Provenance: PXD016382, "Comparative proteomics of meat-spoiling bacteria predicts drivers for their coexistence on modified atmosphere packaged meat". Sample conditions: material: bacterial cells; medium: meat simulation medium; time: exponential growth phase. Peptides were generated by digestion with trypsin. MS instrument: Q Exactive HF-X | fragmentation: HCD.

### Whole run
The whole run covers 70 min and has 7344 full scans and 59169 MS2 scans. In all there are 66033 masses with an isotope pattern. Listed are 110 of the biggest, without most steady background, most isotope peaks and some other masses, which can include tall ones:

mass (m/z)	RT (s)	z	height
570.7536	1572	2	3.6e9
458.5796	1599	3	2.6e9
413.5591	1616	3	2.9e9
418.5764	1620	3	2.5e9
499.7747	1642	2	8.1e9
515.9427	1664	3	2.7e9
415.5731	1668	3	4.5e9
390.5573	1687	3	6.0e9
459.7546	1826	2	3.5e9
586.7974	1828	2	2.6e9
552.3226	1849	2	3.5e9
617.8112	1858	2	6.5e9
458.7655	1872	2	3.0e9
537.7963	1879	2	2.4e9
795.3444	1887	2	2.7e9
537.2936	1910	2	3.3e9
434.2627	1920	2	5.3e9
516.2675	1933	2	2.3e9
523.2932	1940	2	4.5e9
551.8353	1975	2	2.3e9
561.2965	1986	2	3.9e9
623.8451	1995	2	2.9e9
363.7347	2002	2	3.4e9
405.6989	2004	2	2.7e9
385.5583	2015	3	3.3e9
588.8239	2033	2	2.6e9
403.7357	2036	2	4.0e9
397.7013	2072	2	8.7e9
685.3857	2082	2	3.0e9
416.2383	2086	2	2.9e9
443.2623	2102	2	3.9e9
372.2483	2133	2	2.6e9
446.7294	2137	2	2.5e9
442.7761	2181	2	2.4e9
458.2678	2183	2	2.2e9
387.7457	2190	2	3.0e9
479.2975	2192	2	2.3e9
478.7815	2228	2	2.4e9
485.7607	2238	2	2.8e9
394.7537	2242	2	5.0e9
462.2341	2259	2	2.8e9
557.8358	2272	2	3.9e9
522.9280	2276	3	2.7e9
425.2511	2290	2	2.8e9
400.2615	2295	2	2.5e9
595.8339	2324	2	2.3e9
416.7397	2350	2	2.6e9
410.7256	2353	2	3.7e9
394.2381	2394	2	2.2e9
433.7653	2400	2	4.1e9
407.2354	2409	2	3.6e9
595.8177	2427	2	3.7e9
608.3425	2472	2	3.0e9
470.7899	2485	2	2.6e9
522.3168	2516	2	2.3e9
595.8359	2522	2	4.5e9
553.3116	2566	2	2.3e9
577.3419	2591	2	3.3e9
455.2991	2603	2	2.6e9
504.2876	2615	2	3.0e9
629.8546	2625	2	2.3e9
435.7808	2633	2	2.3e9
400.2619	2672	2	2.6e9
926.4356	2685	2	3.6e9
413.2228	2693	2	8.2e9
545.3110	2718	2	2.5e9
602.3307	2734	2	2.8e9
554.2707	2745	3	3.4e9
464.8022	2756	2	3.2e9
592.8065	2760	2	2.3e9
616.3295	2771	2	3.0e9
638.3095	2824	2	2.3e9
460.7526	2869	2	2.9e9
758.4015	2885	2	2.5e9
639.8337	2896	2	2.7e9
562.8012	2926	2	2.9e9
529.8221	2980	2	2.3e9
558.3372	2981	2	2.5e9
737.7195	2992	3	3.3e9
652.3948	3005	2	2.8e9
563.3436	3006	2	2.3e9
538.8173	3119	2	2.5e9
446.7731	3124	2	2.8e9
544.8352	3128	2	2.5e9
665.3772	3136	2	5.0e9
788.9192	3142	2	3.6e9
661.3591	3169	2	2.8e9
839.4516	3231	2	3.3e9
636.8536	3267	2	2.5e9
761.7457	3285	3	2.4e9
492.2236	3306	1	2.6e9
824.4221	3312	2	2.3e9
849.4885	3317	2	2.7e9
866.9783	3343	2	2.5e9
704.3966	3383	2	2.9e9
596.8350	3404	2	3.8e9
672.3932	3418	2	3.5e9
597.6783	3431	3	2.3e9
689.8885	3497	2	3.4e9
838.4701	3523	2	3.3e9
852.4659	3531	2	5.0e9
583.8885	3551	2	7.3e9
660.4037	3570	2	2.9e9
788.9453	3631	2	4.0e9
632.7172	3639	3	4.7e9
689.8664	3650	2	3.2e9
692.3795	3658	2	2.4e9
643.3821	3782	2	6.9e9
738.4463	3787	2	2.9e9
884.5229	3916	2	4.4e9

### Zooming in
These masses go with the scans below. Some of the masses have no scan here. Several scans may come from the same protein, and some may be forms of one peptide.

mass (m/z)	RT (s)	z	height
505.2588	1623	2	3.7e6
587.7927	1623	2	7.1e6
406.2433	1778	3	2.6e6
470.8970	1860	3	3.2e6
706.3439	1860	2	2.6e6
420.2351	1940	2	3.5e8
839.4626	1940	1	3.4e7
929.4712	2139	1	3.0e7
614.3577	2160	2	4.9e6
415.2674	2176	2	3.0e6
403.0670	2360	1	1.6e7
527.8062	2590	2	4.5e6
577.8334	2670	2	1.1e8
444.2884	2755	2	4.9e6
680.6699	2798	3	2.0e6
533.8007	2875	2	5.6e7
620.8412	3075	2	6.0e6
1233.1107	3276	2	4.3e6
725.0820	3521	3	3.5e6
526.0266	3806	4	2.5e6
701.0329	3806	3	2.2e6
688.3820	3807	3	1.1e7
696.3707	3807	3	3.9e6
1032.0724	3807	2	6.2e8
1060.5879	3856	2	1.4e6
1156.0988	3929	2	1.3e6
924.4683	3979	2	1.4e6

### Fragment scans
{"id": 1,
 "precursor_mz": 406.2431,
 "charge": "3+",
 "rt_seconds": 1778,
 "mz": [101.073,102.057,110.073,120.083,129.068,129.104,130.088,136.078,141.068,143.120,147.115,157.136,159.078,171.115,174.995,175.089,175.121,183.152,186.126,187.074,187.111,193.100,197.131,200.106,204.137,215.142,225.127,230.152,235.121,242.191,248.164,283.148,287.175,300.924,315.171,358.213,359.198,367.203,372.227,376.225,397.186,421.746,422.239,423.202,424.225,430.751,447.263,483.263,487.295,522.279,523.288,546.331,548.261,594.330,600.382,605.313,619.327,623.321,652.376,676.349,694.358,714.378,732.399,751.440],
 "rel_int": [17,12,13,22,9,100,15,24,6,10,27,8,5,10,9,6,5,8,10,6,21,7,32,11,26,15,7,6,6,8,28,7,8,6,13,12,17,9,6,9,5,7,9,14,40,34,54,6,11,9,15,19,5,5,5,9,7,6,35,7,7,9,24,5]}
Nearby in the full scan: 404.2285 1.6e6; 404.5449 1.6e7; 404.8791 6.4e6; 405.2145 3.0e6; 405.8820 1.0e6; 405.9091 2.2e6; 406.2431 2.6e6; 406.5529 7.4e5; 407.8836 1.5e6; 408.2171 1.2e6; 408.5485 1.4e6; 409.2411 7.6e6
Suggested sequence: ELIKGEVAQTK as its M+1 isotope (prob. 0.99)
Fragment annotation:
* 147.115 = y1
* 248.164 = y2
* 376.225 = y3
* 447.263 = y4
* 546.331 = y5
* 732.399 = y7
* 430.751 = y8++
* 487.295 = y9++
* 129.104 = y1-H2O
* 130.088 = y1-NH3
* 230.152 = y2-H2O
* 358.213 = y3-H2O
* 359.198 = y3-NH3
* 421.746 = y8-H2O++
* 422.239 = y8-NH3++
* 225.127 = b2-H2O
* 652.376 = b6-H2O
* 751.440 = b7-H2O
* 102.057 = a1
* 215.142 = a2
* 315.171 = int KGE
* 101.073 = imm. Q

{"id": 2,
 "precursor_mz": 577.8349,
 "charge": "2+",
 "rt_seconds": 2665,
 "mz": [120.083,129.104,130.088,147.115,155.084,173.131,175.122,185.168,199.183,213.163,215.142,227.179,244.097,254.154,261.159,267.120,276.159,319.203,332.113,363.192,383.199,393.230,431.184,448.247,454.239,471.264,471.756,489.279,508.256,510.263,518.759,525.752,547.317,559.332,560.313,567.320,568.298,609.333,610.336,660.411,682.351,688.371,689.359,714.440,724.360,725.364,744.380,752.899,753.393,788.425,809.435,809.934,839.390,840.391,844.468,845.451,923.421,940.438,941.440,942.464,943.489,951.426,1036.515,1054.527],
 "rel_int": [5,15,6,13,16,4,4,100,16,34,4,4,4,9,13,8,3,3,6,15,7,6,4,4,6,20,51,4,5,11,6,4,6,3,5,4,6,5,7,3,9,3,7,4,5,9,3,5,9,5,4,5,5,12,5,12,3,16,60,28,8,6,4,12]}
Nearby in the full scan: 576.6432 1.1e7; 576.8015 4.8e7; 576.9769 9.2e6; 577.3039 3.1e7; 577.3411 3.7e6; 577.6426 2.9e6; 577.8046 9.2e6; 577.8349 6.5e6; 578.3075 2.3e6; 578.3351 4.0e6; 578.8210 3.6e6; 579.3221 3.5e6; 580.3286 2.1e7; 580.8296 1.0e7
Suggested sequence: VLPGVEALN[+0.9840]NK (prob. 0.95)
Fragment annotation:
* 147.115 = y1
* 261.159 = y2
* 489.279 = y4
* 560.313 = y5
* 689.359 = y6
* 788.425 = y7
* 845.451 = y8
* 471.756 = y9++
* 213.163 = b2
* 129.104 = y1-H2O
* 130.088 = y1-NH3
* 471.264 = y4-H2O
* 185.168 = a2
* 254.154 = int PGV
* 383.199 = int PGVE
* 454.239 = int PGVEA
* 567.320 = int PGVEAL

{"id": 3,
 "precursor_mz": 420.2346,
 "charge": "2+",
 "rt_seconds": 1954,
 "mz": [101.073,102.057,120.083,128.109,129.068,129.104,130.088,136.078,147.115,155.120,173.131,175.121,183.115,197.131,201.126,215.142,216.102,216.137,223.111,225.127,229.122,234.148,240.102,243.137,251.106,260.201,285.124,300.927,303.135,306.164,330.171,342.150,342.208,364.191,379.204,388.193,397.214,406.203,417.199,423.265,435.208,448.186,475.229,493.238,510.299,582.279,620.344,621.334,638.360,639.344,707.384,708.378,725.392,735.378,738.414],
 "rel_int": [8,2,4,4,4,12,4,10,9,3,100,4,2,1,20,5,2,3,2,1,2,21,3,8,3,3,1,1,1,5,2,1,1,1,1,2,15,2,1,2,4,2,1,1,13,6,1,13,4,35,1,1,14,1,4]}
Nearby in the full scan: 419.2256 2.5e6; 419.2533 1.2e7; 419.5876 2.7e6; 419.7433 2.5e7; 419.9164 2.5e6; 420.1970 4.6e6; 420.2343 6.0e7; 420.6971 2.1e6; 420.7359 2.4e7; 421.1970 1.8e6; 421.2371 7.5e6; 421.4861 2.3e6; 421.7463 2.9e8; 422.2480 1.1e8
Suggested sequence: TVELYSK (prob. 0.99)
Fragment annotation:
* 147.115 = y1
* 234.148 = y2
* 397.214 = y3
* 510.299 = y4
* 639.344 = y5
* 738.414 = y6
* 201.126 = b2
* 330.171 = b3
* 129.104 = y1-H2O
* 130.088 = y1-NH3
* 216.137 = y2-H2O
* 379.204 = y3-H2O
* 621.334 = y5-H2O
* 183.115 = b2-H2O
* 173.131 = a2
* 215.142 = int EL-CO
* 223.111 = int YS-CO
* 225.127 = int EL-H2O
* 229.122 = int VE
* 243.137 = int EL
* 251.106 = int YS
* 342.208 = int VEL
* 364.191 = int LYS
* 388.193 = int ELY-H2O
* 406.203 = int ELY
* 493.238 = int ELYS
* 102.057 = imm. E
* 136.078 = imm. Y

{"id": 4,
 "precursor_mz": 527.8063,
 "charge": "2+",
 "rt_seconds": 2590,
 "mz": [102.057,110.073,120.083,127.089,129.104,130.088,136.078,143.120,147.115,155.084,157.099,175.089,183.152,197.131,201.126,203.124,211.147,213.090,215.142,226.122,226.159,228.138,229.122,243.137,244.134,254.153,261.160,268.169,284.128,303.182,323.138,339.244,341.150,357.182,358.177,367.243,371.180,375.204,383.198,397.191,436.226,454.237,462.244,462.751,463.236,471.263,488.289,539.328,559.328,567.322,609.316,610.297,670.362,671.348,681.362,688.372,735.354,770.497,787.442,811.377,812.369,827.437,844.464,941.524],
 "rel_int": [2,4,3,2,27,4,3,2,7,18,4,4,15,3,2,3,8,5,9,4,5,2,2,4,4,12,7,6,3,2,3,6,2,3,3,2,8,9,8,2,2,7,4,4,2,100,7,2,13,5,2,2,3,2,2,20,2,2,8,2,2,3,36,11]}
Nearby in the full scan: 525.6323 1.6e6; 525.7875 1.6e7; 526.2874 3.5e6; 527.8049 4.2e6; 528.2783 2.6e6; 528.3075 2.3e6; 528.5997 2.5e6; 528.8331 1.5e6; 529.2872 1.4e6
Against scan 2, this peptide measures about 100.06 Da lighter. The peaks in common include scan 2's y1 and y2. Shifted by that mass: scan 2's y7 to 688.372 (y6 here).
Suggested sequence: LPGVEALNNK (prob. 0.99)
Fragment annotation:
* 147.115 = y1
* 261.160 = y2
* 375.204 = y3
* 488.289 = y4
* 559.328 = y5
* 688.372 = y6
* 787.442 = y7
* 844.464 = y8
* 941.524 = y9
* 471.263 = y9++
* 211.147 = b2
* 268.169 = b3
* 367.243 = b4
* 567.322 = b6
* 129.104 = y1-H2O
* 130.088 = y1-NH3
* 244.134 = y2-NH3
* 358.177 = y3-NH3
* 670.362 = y6-H2O
* 671.348 = y6-NH3
* 827.437 = y8-NH3
* 462.751 = y9-NH3++
* 183.152 = a2
* 339.244 = a4
* 539.328 = a6
* 127.089 = int PG-CO
* 155.084 = int PG
* 157.099 = int GV
* 201.126 = int VE-CO
* 228.138 = int LN
* 229.122 = int VE
* 254.153 = int PGV
* 357.182 = int GVEA
* 383.198 = int PGVE
* 454.237 = int PGVEA
* 102.057 = imm. E

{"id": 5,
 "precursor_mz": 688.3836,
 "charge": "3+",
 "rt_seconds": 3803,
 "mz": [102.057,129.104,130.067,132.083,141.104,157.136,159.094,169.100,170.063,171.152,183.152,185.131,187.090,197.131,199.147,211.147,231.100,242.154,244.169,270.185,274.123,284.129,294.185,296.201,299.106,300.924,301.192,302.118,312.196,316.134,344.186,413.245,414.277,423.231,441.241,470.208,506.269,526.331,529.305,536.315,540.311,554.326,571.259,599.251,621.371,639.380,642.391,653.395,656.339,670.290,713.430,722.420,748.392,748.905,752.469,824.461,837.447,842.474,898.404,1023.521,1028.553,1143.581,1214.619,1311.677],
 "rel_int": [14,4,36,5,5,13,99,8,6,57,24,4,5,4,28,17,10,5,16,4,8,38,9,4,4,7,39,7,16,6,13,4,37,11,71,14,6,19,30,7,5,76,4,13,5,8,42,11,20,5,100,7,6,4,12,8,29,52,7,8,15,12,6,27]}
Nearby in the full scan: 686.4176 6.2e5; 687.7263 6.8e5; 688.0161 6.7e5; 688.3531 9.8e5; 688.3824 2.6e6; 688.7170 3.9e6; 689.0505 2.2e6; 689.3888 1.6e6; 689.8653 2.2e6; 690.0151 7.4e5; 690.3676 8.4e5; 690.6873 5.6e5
Suggested sequence: VVPITEIPADWEALDIGPK (prob. 0.99)
Fragment annotation:
* 244.169 = y2
* 301.192 = y3
* 414.277 = y4
* 529.305 = y5
* 642.391 = y6
* 713.430 = y7
* 842.474 = y8
* 1028.553 = y9
* 1143.581 = y10
* 1214.619 = y11
* 1311.677 = y12
* 656.339 = y12++
* 199.147 = b2
* 296.201 = b3
* 639.380 = b6
* 752.469 = b7
* 129.104 = y1-H2O
* 824.461 = y8-H2O
* 506.269 = y9-NH3++
* 621.371 = b6-H2O
* 171.152 = a2
* 141.104 = int PA-CO
* 157.136 = int AL-CO
* 169.100 = int PA
* 183.152 = int PI-CO
* 185.131 = int AL
* 197.131 = int VP
* 211.147 = int PI
* 231.100 = int TE
* 274.123 = int DW-CO
* 284.129 = int PAD
* 294.185 = int PIT-H2O
* 302.118 = int DW
* 312.196 = int PIT
* 316.134 = int WE
* 344.186 = int ITE
* 413.245 = int ALDI
* 441.241 = int PITE
* 470.208 = int PADW
* 554.326 = int PITEI
* 599.251 = int PADWE
* 670.290 = int PADWEA
* 102.057 = imm. E
* 159.094 = imm. W

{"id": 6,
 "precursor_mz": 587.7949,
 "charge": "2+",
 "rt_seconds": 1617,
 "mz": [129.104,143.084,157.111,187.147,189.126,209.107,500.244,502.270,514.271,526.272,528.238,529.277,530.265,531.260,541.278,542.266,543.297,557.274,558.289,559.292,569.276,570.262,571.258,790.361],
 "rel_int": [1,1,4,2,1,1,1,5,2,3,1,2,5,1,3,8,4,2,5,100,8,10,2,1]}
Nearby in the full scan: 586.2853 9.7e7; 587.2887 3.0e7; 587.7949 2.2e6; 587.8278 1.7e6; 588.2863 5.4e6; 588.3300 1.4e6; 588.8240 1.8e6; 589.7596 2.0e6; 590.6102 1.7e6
Suggested sequence: AAEIEAQADEK (prob. 0.60)
Fragment annotation:
* 790.361 = y7
* 143.084 = b2

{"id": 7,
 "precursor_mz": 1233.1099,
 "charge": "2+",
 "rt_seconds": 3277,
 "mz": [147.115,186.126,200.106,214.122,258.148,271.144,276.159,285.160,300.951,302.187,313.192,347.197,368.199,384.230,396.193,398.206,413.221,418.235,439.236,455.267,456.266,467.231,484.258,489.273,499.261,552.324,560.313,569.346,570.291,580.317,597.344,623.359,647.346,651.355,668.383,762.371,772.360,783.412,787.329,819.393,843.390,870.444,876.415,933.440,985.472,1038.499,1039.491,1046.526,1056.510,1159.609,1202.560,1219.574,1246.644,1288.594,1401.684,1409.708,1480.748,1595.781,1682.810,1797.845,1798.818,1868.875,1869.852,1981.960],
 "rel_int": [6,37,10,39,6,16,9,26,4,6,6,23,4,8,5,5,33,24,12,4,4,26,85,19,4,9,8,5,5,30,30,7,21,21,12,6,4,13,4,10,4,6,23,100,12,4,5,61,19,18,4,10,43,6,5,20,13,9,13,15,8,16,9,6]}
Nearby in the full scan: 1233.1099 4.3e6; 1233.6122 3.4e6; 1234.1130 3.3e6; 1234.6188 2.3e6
Suggested sequence: [+57.0215]-GVAQALADSDAYSIIGGGDSAAAAEK (prob. 0.70)
Fragment annotation:
* 147.115 = y1
* 276.159 = y2
* 347.197 = y3
* 418.235 = y4
* 489.273 = y5
* 560.313 = y6
* 647.346 = y7
* 762.371 = y8
* 819.393 = y9
* 876.415 = y10
* 933.440 = y11
* 1046.526 = y12
* 1159.609 = y13
* 1246.644 = y14
* 1409.708 = y15
* 1480.748 = y16
* 1595.781 = y17
* 1682.810 = y18
* 1797.845 = y19
* 1868.875 = y20
* 1981.960 = y21
* 214.122 = b2
* 285.160 = b3
* 413.221 = b4
* 484.258 = b5
* 597.344 = b6
* 668.383 = b7
* 783.412 = b8
* 870.444 = b9
* 985.472 = b10
* 1056.510 = b11
* 1219.574 = b12
* 258.148 = y2-H2O
* 396.193 = b4-NH3
* 467.231 = b5-NH3
* 580.317 = b6-NH3
* 651.355 = b7-NH3
* 1038.499 = b11-H2O
* 1039.491 = b11-NH3
* 1288.594 = b13-H2O
* 1401.684 = b14-H2O
* 186.126 = a2
* 456.266 = a5
* 569.346 = a6
* 200.106 = int AQ
* 271.144 = int AQA
* 313.192 = int QAL
* 384.230 = int AQAL

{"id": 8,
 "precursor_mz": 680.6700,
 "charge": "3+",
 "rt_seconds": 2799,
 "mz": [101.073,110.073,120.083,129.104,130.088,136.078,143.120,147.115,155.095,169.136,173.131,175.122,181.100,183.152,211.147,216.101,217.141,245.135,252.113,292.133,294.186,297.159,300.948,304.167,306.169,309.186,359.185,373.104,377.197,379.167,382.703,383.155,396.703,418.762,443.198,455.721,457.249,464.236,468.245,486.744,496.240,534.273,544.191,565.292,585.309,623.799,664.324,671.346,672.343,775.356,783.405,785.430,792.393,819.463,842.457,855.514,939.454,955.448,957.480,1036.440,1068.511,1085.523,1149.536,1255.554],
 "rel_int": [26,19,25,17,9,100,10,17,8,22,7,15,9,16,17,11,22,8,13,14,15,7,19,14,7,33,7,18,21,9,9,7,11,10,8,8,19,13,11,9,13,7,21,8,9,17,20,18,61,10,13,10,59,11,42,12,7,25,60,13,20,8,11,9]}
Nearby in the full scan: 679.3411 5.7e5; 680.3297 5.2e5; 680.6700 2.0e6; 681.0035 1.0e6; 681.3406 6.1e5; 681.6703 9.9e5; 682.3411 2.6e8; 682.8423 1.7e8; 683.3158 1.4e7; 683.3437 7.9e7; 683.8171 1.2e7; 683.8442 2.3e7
Suggested sequence: LMNHPAQYQDGISQYFK (prob. 0.99)
Fragment annotation:
* 147.115 = y1
* 294.186 = y2
* 457.249 = y3
* 585.309 = y4
* 672.343 = y5
* 785.430 = y6
* 842.457 = y7
* 957.480 = y8
* 1085.523 = y9
* 245.135 = b2
* 359.185 = b3
* 496.240 = b4
* 664.324 = b6
* 792.393 = b7
* 396.703 = b7++
* 955.448 = b8
* 1255.554 = b11
* 129.104 = y1-H2O
* 130.088 = y1-NH3
* 939.454 = y8-H2O
* 1068.511 = y9-NH3
* 534.273 = y9-H2O++
* 775.356 = b7-NH3
* 217.141 = a2
* 468.245 = a4
* 216.101 = int SQ
* 252.113 = int NH
* 292.133 = int QY
* 297.159 = int PAQ
* 379.167 = int SQY
* 383.155 = int MNH
* 101.073 = imm. Q
* 110.073 = imm. H
* 120.083 = imm. F
* 136.078 = imm. Y

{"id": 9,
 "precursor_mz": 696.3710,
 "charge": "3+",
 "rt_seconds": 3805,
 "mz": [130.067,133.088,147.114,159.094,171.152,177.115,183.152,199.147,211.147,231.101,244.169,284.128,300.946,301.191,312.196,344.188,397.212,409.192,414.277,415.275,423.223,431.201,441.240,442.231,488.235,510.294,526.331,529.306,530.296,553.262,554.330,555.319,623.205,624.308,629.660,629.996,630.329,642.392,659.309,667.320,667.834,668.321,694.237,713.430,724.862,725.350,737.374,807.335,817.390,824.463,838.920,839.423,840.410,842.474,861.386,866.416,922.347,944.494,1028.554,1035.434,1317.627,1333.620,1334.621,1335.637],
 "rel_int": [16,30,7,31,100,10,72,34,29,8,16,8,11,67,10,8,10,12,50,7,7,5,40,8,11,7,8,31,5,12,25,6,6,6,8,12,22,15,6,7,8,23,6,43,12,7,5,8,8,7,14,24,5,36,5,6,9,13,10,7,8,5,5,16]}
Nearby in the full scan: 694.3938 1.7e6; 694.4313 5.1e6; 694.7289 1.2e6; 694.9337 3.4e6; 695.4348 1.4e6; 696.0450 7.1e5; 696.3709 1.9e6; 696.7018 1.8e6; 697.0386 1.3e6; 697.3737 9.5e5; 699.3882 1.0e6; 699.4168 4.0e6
Suggested sequence: not identified

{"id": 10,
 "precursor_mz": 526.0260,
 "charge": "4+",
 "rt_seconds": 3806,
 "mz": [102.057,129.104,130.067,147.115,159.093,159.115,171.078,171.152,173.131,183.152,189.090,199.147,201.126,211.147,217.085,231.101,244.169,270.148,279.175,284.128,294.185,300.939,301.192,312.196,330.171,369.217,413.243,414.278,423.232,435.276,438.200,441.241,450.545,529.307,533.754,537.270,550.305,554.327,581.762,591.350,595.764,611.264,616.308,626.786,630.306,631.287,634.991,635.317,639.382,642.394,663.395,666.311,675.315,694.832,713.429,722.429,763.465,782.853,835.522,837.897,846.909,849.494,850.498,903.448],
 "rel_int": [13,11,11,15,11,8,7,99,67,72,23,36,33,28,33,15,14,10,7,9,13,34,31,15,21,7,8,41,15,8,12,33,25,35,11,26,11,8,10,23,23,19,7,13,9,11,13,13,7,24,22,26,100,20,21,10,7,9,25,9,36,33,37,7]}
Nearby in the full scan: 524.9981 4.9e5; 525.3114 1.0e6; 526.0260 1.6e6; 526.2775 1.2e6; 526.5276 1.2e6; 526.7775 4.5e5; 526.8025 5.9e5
Compared with scan 5, the neutral mass is about 37.95 Da heavier. Shared peaks include that scan's b2, b6, y2, y3, y4, y5, y6 and y7. Moved by the same mass, divided by the ion's charge: that scan's y12++ to 675.315.
Suggested sequence: VVPITEIPADWEALDIGPK + a calcium ion in place of two protons (+37.947 Da) (site open) (prob. 0.90)
Fragment annotation:
* 147.115 = y1
* 244.169 = y2
* 301.192 = y3
* 414.278 = y4
* 529.307 = y5
* 642.394 = y6
* 713.429 = y7
* 533.754 = y9++
* 626.786 = y11++
* 675.315 = y12++
* 846.909 = y15++
* 903.448 = y16++
* 199.147 = b2
* 639.382 = b6
* 129.104 = y1-H2O
* 666.311 = y12-H2O++
* 837.897 = y15-H2O++
* 171.152 = a2
* 183.152 = int PI-CO
* 211.147 = int PI
* 231.101 = int TE
* 284.128 = int PAD
* 294.185 = int PIT-H2O
* 312.196 = int PIT
* 413.243 = int ALDI
* 441.241 = int PITE
* 554.327 = int PITEI
* 102.057 = imm. E
* 159.093 = imm. W

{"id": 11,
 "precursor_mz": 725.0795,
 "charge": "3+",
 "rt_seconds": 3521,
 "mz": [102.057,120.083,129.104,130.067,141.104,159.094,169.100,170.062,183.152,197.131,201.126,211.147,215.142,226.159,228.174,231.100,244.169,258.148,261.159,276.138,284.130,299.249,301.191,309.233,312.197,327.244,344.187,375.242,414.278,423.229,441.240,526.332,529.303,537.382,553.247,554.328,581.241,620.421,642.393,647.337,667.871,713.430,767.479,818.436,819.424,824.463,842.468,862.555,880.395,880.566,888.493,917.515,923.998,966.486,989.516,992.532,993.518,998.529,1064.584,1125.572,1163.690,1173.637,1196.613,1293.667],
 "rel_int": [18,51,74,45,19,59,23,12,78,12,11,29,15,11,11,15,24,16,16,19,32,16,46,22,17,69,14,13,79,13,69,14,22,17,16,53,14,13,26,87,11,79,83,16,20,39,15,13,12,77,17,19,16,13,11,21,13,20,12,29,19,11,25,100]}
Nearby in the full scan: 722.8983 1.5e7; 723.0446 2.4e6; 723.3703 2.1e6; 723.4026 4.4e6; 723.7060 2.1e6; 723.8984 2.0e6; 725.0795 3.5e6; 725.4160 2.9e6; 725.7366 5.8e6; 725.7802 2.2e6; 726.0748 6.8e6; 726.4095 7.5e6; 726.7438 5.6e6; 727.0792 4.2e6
Relative to scan 5, the neutral mass is about 110.09 Da heavier. Shared peaks include that scan's y2, y3, y4, y5, y6 and y7.
Suggested sequence: KVVPITEIPADWE[-18.0106]ALDIGPK (prob. 0.80)
Fragment annotation:
* 244.169 = y2
* 301.191 = y3
* 414.278 = y4
* 529.303 = y5
* 642.393 = y6
* 713.430 = y7
* 824.463 = y8
* 1125.572 = y10
* 1196.613 = y11
* 1293.667 = y12
* 647.337 = y12++
* 923.998 = y17++
* 228.174 = b2
* 327.244 = b3
* 537.382 = b5
* 767.479 = b7
* 880.566 = b8
* 1163.690 = b11
* 129.104 = y1-H2O
* 226.159 = y2-H2O
* 992.532 = y9-H2O
* 993.518 = y9-NH3
* 211.147 = b2-NH3
* 309.233 = b3-H2O
* 620.421 = b6-H2O
* 375.242 = b7-H2O++
* 862.555 = b8-H2O
* 299.249 = a3
* 141.104 = int PA-CO
* 169.100 = int PA
* 197.131 = int VP
* 215.142 = int IT
* 231.100 = int TE
* 284.130 = int PAD
* 312.197 = int PIT
* 344.187 = int ITE
* 441.240 = int PITE
* 554.328 = int PITEI
* 581.241 = int PADWE[-18.0106]
* 102.057 = imm. E
* 159.094 = imm. W

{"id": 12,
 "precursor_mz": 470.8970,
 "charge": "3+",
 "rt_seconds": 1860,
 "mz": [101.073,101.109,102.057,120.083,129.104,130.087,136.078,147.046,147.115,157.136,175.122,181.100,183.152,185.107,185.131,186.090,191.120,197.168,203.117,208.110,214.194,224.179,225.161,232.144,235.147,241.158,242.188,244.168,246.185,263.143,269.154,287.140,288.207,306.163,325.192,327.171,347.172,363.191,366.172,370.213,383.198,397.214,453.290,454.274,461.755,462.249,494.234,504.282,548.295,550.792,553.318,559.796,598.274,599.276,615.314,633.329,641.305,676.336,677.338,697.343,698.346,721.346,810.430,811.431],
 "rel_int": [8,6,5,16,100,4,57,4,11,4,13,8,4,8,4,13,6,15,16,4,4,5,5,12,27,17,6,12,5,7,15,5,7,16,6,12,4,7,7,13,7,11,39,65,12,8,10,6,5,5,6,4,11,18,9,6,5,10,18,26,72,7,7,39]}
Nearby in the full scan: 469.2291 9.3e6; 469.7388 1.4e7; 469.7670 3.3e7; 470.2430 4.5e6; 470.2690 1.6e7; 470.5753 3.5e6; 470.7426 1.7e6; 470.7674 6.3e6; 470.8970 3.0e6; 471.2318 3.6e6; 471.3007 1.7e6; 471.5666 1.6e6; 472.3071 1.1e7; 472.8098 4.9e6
Suggested sequence: KPGEEQTFMTDK (prob. 0.90)
Fragment annotation:
* 147.115 = y1
* 363.191 = y3
* 494.234 = y4
* 641.305 = y5
* 130.087 = y1-NH3
* 101.109 = a1
* 120.083 = imm. F

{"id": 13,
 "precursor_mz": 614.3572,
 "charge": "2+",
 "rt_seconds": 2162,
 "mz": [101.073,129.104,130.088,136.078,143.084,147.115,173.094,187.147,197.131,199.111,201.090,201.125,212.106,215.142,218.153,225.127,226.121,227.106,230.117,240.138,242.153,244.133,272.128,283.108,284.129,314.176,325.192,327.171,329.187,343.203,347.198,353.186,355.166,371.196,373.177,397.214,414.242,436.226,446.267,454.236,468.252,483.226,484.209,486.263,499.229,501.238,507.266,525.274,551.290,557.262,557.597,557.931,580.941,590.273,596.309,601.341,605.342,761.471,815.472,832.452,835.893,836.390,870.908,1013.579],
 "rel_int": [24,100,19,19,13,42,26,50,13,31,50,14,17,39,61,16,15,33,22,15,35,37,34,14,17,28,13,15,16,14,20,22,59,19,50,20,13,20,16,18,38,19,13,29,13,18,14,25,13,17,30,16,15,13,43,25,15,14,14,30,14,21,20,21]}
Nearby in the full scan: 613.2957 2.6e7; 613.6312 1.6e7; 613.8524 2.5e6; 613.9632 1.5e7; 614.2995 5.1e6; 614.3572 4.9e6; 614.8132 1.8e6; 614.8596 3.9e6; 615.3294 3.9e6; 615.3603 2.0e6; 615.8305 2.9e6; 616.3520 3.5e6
Suggested sequence: TLAEVLPDNKK (prob. 0.85)
Fragment annotation:
* 147.115 = y1
* 601.341 = y5
* 1013.579 = y9
* 215.142 = b2
* 130.088 = y1-NH3
* 486.263 = y4-H2O
* 197.131 = b2-H2O
* 397.214 = b4-H2O
* 187.147 = a2
* 605.342 = precursor-H2O++

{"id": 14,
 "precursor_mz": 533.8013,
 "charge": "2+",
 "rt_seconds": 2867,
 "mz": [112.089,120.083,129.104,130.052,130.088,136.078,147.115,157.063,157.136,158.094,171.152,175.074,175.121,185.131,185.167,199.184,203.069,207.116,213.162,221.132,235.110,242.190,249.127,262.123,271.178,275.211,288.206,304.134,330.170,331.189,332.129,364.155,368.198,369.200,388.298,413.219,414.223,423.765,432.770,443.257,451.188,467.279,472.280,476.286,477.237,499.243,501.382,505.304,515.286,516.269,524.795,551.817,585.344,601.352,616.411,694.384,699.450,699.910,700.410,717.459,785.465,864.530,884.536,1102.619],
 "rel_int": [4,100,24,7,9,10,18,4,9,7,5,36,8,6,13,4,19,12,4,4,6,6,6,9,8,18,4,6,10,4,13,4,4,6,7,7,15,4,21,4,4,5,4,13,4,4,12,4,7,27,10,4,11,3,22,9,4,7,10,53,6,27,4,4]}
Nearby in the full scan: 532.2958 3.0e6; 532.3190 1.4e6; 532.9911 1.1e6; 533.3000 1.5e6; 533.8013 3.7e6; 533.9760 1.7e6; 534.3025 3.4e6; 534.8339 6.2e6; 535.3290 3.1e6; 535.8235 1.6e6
Suggested sequence: DSFTDLLKK (prob. 0.99)
Fragment annotation:
* 147.115 = y1
* 275.211 = y2
* 388.298 = y3
* 501.382 = y4
* 616.411 = y5
* 717.459 = y6
* 864.530 = y7
* 432.770 = y7++
* 476.286 = y8++
* 203.069 = b2
* 451.188 = b4
* 129.104 = y1-H2O
* 130.088 = y1-NH3
* 699.450 = y6-H2O
* 423.765 = y7-H2O++
* 467.279 = y8-H2O++
* 332.129 = b3-H2O
* 175.074 = a2
* 524.795 = precursor-H2O++
* 207.116 = int SF-CO
* 221.132 = int FT-CO
* 235.110 = int SF
* 242.190 = int LK
* 249.127 = int FT
* 330.170 = int TDL
* 364.155 = int FTD
* 443.257 = int TDLL
* 477.237 = int FTDL
* 120.083 = imm. F

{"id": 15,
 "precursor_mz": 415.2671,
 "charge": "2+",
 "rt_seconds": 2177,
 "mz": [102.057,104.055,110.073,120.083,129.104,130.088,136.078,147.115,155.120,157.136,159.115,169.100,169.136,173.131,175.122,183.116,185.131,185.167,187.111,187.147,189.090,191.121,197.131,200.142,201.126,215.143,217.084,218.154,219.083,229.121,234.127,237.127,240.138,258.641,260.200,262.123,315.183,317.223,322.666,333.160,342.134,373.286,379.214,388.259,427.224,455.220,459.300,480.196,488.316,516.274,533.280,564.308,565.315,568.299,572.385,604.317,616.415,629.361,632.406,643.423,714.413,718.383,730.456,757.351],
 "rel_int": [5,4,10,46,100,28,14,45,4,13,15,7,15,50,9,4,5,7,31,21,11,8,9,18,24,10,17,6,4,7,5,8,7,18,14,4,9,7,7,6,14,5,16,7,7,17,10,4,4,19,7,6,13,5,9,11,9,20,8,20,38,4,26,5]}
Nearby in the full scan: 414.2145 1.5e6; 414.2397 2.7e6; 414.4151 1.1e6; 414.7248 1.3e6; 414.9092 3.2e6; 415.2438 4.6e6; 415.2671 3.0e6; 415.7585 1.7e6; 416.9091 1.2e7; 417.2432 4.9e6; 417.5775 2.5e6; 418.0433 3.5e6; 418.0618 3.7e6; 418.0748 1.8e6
Suggested sequence: VSALAAGIK (prob. 0.99)
Fragment annotation:
* 147.115 = y1
* 260.200 = y2
* 317.223 = y3
* 388.259 = y4
* 459.300 = y5
* 572.385 = y6
* 643.423 = y7
* 730.456 = y8
* 187.111 = b2
* 129.104 = y1-H2O
* 130.088 = y1-NH3
* 169.100 = b2-H2O
* 240.138 = b3-H2O
* 159.115 = a2

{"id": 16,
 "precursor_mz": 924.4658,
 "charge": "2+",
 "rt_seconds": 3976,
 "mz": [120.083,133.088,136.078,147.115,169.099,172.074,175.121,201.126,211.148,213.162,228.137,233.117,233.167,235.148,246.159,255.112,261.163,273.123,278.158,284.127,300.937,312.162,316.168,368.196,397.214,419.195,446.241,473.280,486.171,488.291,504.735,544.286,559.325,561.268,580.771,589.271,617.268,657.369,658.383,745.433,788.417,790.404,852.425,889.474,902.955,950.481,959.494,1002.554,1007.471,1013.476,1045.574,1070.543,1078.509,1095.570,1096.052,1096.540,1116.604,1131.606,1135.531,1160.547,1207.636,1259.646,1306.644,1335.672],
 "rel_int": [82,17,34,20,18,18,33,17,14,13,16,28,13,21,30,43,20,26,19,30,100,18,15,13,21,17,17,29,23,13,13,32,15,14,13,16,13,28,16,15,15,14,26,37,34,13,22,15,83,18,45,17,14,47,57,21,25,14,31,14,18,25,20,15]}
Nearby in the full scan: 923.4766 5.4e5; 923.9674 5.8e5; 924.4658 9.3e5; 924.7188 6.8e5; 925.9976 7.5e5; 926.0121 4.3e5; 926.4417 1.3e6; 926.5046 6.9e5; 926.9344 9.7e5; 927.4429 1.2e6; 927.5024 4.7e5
Suggested sequence: not identified

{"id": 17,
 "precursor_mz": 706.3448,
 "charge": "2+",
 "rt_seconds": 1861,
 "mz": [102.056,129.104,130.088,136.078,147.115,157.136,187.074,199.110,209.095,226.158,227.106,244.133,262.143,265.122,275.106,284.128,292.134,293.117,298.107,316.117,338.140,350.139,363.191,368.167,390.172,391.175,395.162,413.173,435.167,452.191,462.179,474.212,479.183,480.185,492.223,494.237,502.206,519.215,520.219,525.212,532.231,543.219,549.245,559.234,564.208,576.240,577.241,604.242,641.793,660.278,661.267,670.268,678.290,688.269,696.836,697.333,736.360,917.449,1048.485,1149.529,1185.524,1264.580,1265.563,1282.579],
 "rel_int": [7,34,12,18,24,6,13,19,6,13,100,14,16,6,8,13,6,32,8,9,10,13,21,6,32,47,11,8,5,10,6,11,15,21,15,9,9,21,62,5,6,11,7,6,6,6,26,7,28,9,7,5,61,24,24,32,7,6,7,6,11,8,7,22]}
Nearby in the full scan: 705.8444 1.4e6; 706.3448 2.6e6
Suggested sequence: KPGEEQTFMTDK as its M+1 isotope (prob. 0.99)
Fragment annotation:
* 147.115 = y1
* 262.143 = y2
* 363.191 = y3
* 494.237 = y4
* 1185.524 = y10
* 1282.579 = y11
* 641.793 = y11++
* 226.158 = b2
* 917.449 = b8
* 1048.485 = b9
* 1264.580 = b11
* 129.104 = y1-H2O
* 130.088 = y1-NH3
* 244.133 = y2-H2O
* 1265.563 = y11-NH3
* 696.836 = precursor-H2O++
* 697.333 = precursor-NH3++
* 284.128 = int PGE
* 298.107 = int GEE-H2O
* 316.117 = int GEE
* 413.173 = int PGEE
* 102.056 = imm. E

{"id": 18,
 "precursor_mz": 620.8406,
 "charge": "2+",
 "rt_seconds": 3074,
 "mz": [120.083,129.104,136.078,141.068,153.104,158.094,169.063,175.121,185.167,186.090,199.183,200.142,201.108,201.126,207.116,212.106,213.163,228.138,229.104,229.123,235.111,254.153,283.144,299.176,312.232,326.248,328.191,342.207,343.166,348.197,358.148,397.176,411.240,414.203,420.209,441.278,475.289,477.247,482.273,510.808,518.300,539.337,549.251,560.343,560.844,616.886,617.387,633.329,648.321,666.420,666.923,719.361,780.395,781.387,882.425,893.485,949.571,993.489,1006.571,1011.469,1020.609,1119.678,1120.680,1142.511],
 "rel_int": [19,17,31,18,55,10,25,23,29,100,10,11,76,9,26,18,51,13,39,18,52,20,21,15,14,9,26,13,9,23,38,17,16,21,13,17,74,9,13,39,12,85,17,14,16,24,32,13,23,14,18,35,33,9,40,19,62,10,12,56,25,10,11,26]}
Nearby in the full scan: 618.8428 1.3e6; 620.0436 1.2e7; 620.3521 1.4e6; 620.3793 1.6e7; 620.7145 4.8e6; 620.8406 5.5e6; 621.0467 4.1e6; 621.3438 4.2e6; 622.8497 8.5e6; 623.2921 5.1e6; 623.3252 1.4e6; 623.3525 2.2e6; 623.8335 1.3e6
Suggested sequence: YALLFDGSQVK (prob. 0.90)
Fragment annotation:
* 518.300 = y5
* 633.329 = y6
* 893.485 = y8
* 1006.571 = y9
* 235.111 = b2
* 348.197 = b3
* 129.104 = y1-H2O
* 207.116 = a2
* 120.083 = imm. F
* 136.078 = imm. Y
Another precursor seems to contribute: ANLDLVLVAPNAKPPVAR/3 at m/z 620.04, with y1 175.121, b2 186.090, b3 299.176, b4 414.203, y5 539.337, y9 949.571, y10 1020.609, y11 1119.678

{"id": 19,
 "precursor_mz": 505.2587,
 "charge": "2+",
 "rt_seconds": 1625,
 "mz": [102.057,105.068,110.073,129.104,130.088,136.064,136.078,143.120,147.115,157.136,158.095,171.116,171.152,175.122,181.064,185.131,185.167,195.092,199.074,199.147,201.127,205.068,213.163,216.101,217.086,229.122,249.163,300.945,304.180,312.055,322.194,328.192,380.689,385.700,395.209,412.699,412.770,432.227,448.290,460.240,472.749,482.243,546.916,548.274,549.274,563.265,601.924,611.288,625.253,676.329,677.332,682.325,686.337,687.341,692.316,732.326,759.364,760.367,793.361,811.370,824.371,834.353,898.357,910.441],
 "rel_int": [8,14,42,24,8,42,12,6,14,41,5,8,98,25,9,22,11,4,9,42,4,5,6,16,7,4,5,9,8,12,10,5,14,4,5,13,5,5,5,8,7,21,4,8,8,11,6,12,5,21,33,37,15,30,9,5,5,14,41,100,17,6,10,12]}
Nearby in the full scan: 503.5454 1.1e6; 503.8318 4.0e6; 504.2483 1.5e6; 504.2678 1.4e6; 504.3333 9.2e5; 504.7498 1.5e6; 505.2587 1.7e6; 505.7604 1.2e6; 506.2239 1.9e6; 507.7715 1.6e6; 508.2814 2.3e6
Suggested sequence: VVEAESGYR (prob. 0.99)
Fragment annotation:
* 175.122 = y1
* 395.209 = y3
* 482.243 = y4
* 611.288 = y5
* 682.325 = y6
* 811.370 = y7
* 910.441 = y8
* 199.147 = b2
* 328.192 = b3
* 158.095 = y1-NH3
* 793.361 = y7-H2O
* 171.152 = a2
* 199.074 = int ES-H2O
* 201.127 = int VE-CO
* 217.086 = int ES
* 229.122 = int VE
* 102.057 = imm. E
* 136.078 = imm. Y

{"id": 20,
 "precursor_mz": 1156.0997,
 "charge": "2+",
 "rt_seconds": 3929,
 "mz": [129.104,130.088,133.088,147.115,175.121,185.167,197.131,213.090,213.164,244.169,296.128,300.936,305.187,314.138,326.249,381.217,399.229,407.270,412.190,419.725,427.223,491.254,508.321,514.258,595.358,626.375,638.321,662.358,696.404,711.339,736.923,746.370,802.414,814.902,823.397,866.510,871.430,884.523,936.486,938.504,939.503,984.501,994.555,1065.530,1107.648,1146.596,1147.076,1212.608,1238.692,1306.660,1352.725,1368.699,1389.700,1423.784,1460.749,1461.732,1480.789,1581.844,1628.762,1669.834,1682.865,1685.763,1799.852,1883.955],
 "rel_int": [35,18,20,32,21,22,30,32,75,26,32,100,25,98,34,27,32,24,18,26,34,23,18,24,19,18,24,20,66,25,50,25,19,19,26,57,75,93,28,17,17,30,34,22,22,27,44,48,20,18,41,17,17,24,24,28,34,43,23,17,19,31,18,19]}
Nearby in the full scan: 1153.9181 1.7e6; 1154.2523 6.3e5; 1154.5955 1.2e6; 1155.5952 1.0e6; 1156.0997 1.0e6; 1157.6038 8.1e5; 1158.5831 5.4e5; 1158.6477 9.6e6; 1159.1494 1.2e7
Suggested sequence: LVIWNGP[+15.9949]M[+15.9949]GVFELNAFADGTK (prob. 0.75)
Fragment annotation:
* 147.115 = y1
* 305.187 = y3
* 491.254 = y5
* 638.321 = y6
* 823.397 = y8
* 936.486 = y9
* 1065.530 = y10
* 1212.608 = y11
* 1368.699 = y13
* 1628.762 = y15
* 814.902 = y15++
* 1799.852 = y17
* 213.164 = b2
* 326.249 = b3
* 626.375 = b5
* 129.104 = y1-H2O
* 130.088 = y1-NH3
* 185.167 = a2
* 1147.076 = precursor-H2O++

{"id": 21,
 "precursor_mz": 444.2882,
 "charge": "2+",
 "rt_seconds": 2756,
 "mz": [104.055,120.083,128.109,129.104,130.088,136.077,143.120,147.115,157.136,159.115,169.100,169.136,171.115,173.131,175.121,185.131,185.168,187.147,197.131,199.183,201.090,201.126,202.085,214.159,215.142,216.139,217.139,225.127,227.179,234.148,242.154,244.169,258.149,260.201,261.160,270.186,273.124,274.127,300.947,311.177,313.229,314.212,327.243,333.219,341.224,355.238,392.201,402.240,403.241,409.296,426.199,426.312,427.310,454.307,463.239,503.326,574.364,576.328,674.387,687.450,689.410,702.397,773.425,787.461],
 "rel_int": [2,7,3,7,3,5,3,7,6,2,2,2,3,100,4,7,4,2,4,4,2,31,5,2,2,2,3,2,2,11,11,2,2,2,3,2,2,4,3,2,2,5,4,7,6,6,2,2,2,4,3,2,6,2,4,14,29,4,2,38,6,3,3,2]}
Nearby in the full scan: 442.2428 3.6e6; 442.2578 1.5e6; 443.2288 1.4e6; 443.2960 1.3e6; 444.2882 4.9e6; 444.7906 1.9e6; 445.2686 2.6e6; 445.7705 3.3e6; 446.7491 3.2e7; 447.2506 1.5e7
Suggested sequence: SIIAGLVSK (prob. 0.90)
Fragment annotation:
* 147.115 = y1
* 234.148 = y2
* 333.219 = y3
* 503.326 = y5
* 574.364 = y6
* 687.450 = y7
* 201.126 = b2
* 314.212 = b3
* 129.104 = y1-H2O
* 130.088 = y1-NH3
* 216.139 = y2-H2O
* 215.142 = y4-NH3++
* 173.131 = a2
* 143.120 = int GL-CO
* 157.136 = int IA-CO
* 171.115 = int GL
* 185.131 = int IA
* 199.183 = int II-CO
* 227.179 = int II
* 242.154 = int IAG
* 270.186 = int GLV
* 341.224 = int AGLV
* 355.238 = int IIAG

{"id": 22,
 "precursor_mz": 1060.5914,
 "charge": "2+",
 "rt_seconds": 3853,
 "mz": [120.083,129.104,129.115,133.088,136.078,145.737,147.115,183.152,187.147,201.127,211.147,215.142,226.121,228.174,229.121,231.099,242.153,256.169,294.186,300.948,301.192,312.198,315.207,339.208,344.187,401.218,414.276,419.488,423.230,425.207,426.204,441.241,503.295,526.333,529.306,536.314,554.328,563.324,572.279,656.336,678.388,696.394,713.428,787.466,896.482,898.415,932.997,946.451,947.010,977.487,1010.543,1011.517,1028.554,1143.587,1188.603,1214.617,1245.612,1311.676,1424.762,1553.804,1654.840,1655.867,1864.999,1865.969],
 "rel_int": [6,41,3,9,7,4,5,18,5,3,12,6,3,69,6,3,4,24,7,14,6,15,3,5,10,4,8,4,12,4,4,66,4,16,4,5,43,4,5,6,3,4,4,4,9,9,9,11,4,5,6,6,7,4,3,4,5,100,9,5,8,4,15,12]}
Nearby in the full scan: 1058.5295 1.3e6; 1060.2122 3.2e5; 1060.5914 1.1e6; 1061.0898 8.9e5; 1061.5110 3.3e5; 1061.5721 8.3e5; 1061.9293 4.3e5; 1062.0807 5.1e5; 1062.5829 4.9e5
Suggested sequence: [+57.0215]-VVPITEIPADWEALDIGPK (prob. 0.35)
Fragment annotation:
* 147.115 = y1
* 301.192 = y3
* 414.276 = y4
* 529.306 = y5
* 713.428 = y7
* 1028.554 = y9
* 1143.587 = y10
* 1214.617 = y11
* 1311.676 = y12
* 656.336 = y12++
* 1424.762 = y13
* 1553.804 = y14
* 1654.840 = y15
* 1864.999 = y17
* 932.997 = y17++
* 256.169 = b2
* 696.394 = b6
* 1010.543 = y9-H2O
* 1011.517 = y9-NH3
* 678.388 = b6-H2O
* 129.104 = a1
* 228.174 = a2
* 183.152 = int PI-CO
* 187.147 = int IT-CO
* 201.127 = int LD-CO
* 211.147 = int PI
* 215.142 = int IT
* 229.121 = int LD
* 231.099 = int TE
* 294.186 = int PIT-H2O
* 312.198 = int PIT
* 344.187 = int ITE
* 441.241 = int PITE
* 554.328 = int PITEI

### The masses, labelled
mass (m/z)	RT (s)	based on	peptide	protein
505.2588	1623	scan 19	VVEAESGYR	Cellobiose phosphorylase (A0A291KDV8)
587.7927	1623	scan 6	AAEIEAQADEK (uncertain)	Uncharacterized protein (A0A1D2LUL0), if the peptide is right
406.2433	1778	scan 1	ELIKGEVAQTK as its M+1 isotope	Cellobiose phosphorylase (A0A291KDV8)
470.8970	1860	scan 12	KPGEEQTFMTDK	Uncharacterized protein (A0A1D2LUL0)
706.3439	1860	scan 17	KPGEEQTFMTDK as its M+1 isotope	Uncharacterized protein (A0A1D2LUL0)
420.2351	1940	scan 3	TVELYSK	pgk
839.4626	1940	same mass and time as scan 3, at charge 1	TVELYSK	pgk
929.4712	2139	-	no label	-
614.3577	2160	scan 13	TLAEVLPDNKK	Cellobiose phosphorylase (A0A291KDV8)
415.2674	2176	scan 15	VSALAAGIK	Cellobiose phosphorylase (A0A291KDV8)
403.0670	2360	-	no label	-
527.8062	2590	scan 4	LPGVEALNNK	pgk
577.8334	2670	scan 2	VLPGVEALN[+0.9840]NK	pgk
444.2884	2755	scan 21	SIIAGLVSK	Cellobiose phosphorylase (A0A291KDV8)
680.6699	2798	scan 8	LMNHPAQYQDGISQYFK	Cellobiose phosphorylase (A0A291KDV8)
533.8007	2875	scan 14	DSFTDLLKK	Asp23/Gls24 family envelope stress response protein (A0A1D2JXP4)
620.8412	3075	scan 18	YALLFDGSQVK	Cellobiose phosphorylase (A0A291KDV8)
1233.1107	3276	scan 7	[+57.0215]-GVAQALADSDAYSIIGGGDSAAAAEK (uncertain)	pgk, if the peptide is right
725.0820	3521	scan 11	KVVPITEIPADWE[-18.0106]ALDIGPK (uncertain)	pgk, if the peptide is right
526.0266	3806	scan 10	VVPITEIPADWEALDIGPK with a calcium ion in place of two protons (+37.947 Da) (unlocalised)	pgk
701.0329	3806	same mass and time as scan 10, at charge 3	VVPITEIPADWEALDIGPK plus a calcium ion in place of two protons (+37.947 Da), site not determined	pgk
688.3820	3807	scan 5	VVPITEIPADWEALDIGPK	pgk
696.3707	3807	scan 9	no label	-
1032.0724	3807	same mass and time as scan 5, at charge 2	VVPITEIPADWEALDIGPK	pgk
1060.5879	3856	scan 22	[+57.0215]-VVPITEIPADWEALDIGPK (only a guess)	pgk, if the peptide is right
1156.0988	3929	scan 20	LVIWNGP[+15.9949]M[+15.9949]GVFELNAFADGTK (uncertain)	pgk, if the peptide is right
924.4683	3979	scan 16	no label	-

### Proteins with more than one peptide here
- Scans 1, 8, 13, 15, 18, 19 and 21: 7 peptides of Cellobiose phosphorylase (CNY62_02920, A0A291KDV8). These scans cover residues 145-153, 262-272, 494-504, 771-790, 839-847 and 869-885 of its 1088 residues.
- Scans 2, 3, 4, 5 and 10: 4 peptides of Phosphoglycerate kinase (pgk, A0A1D2KJJ8). These scans cover residues 280-305 and 383-393 of its 393 residues. Scans 7, 11, 20 and 22 may belong here too.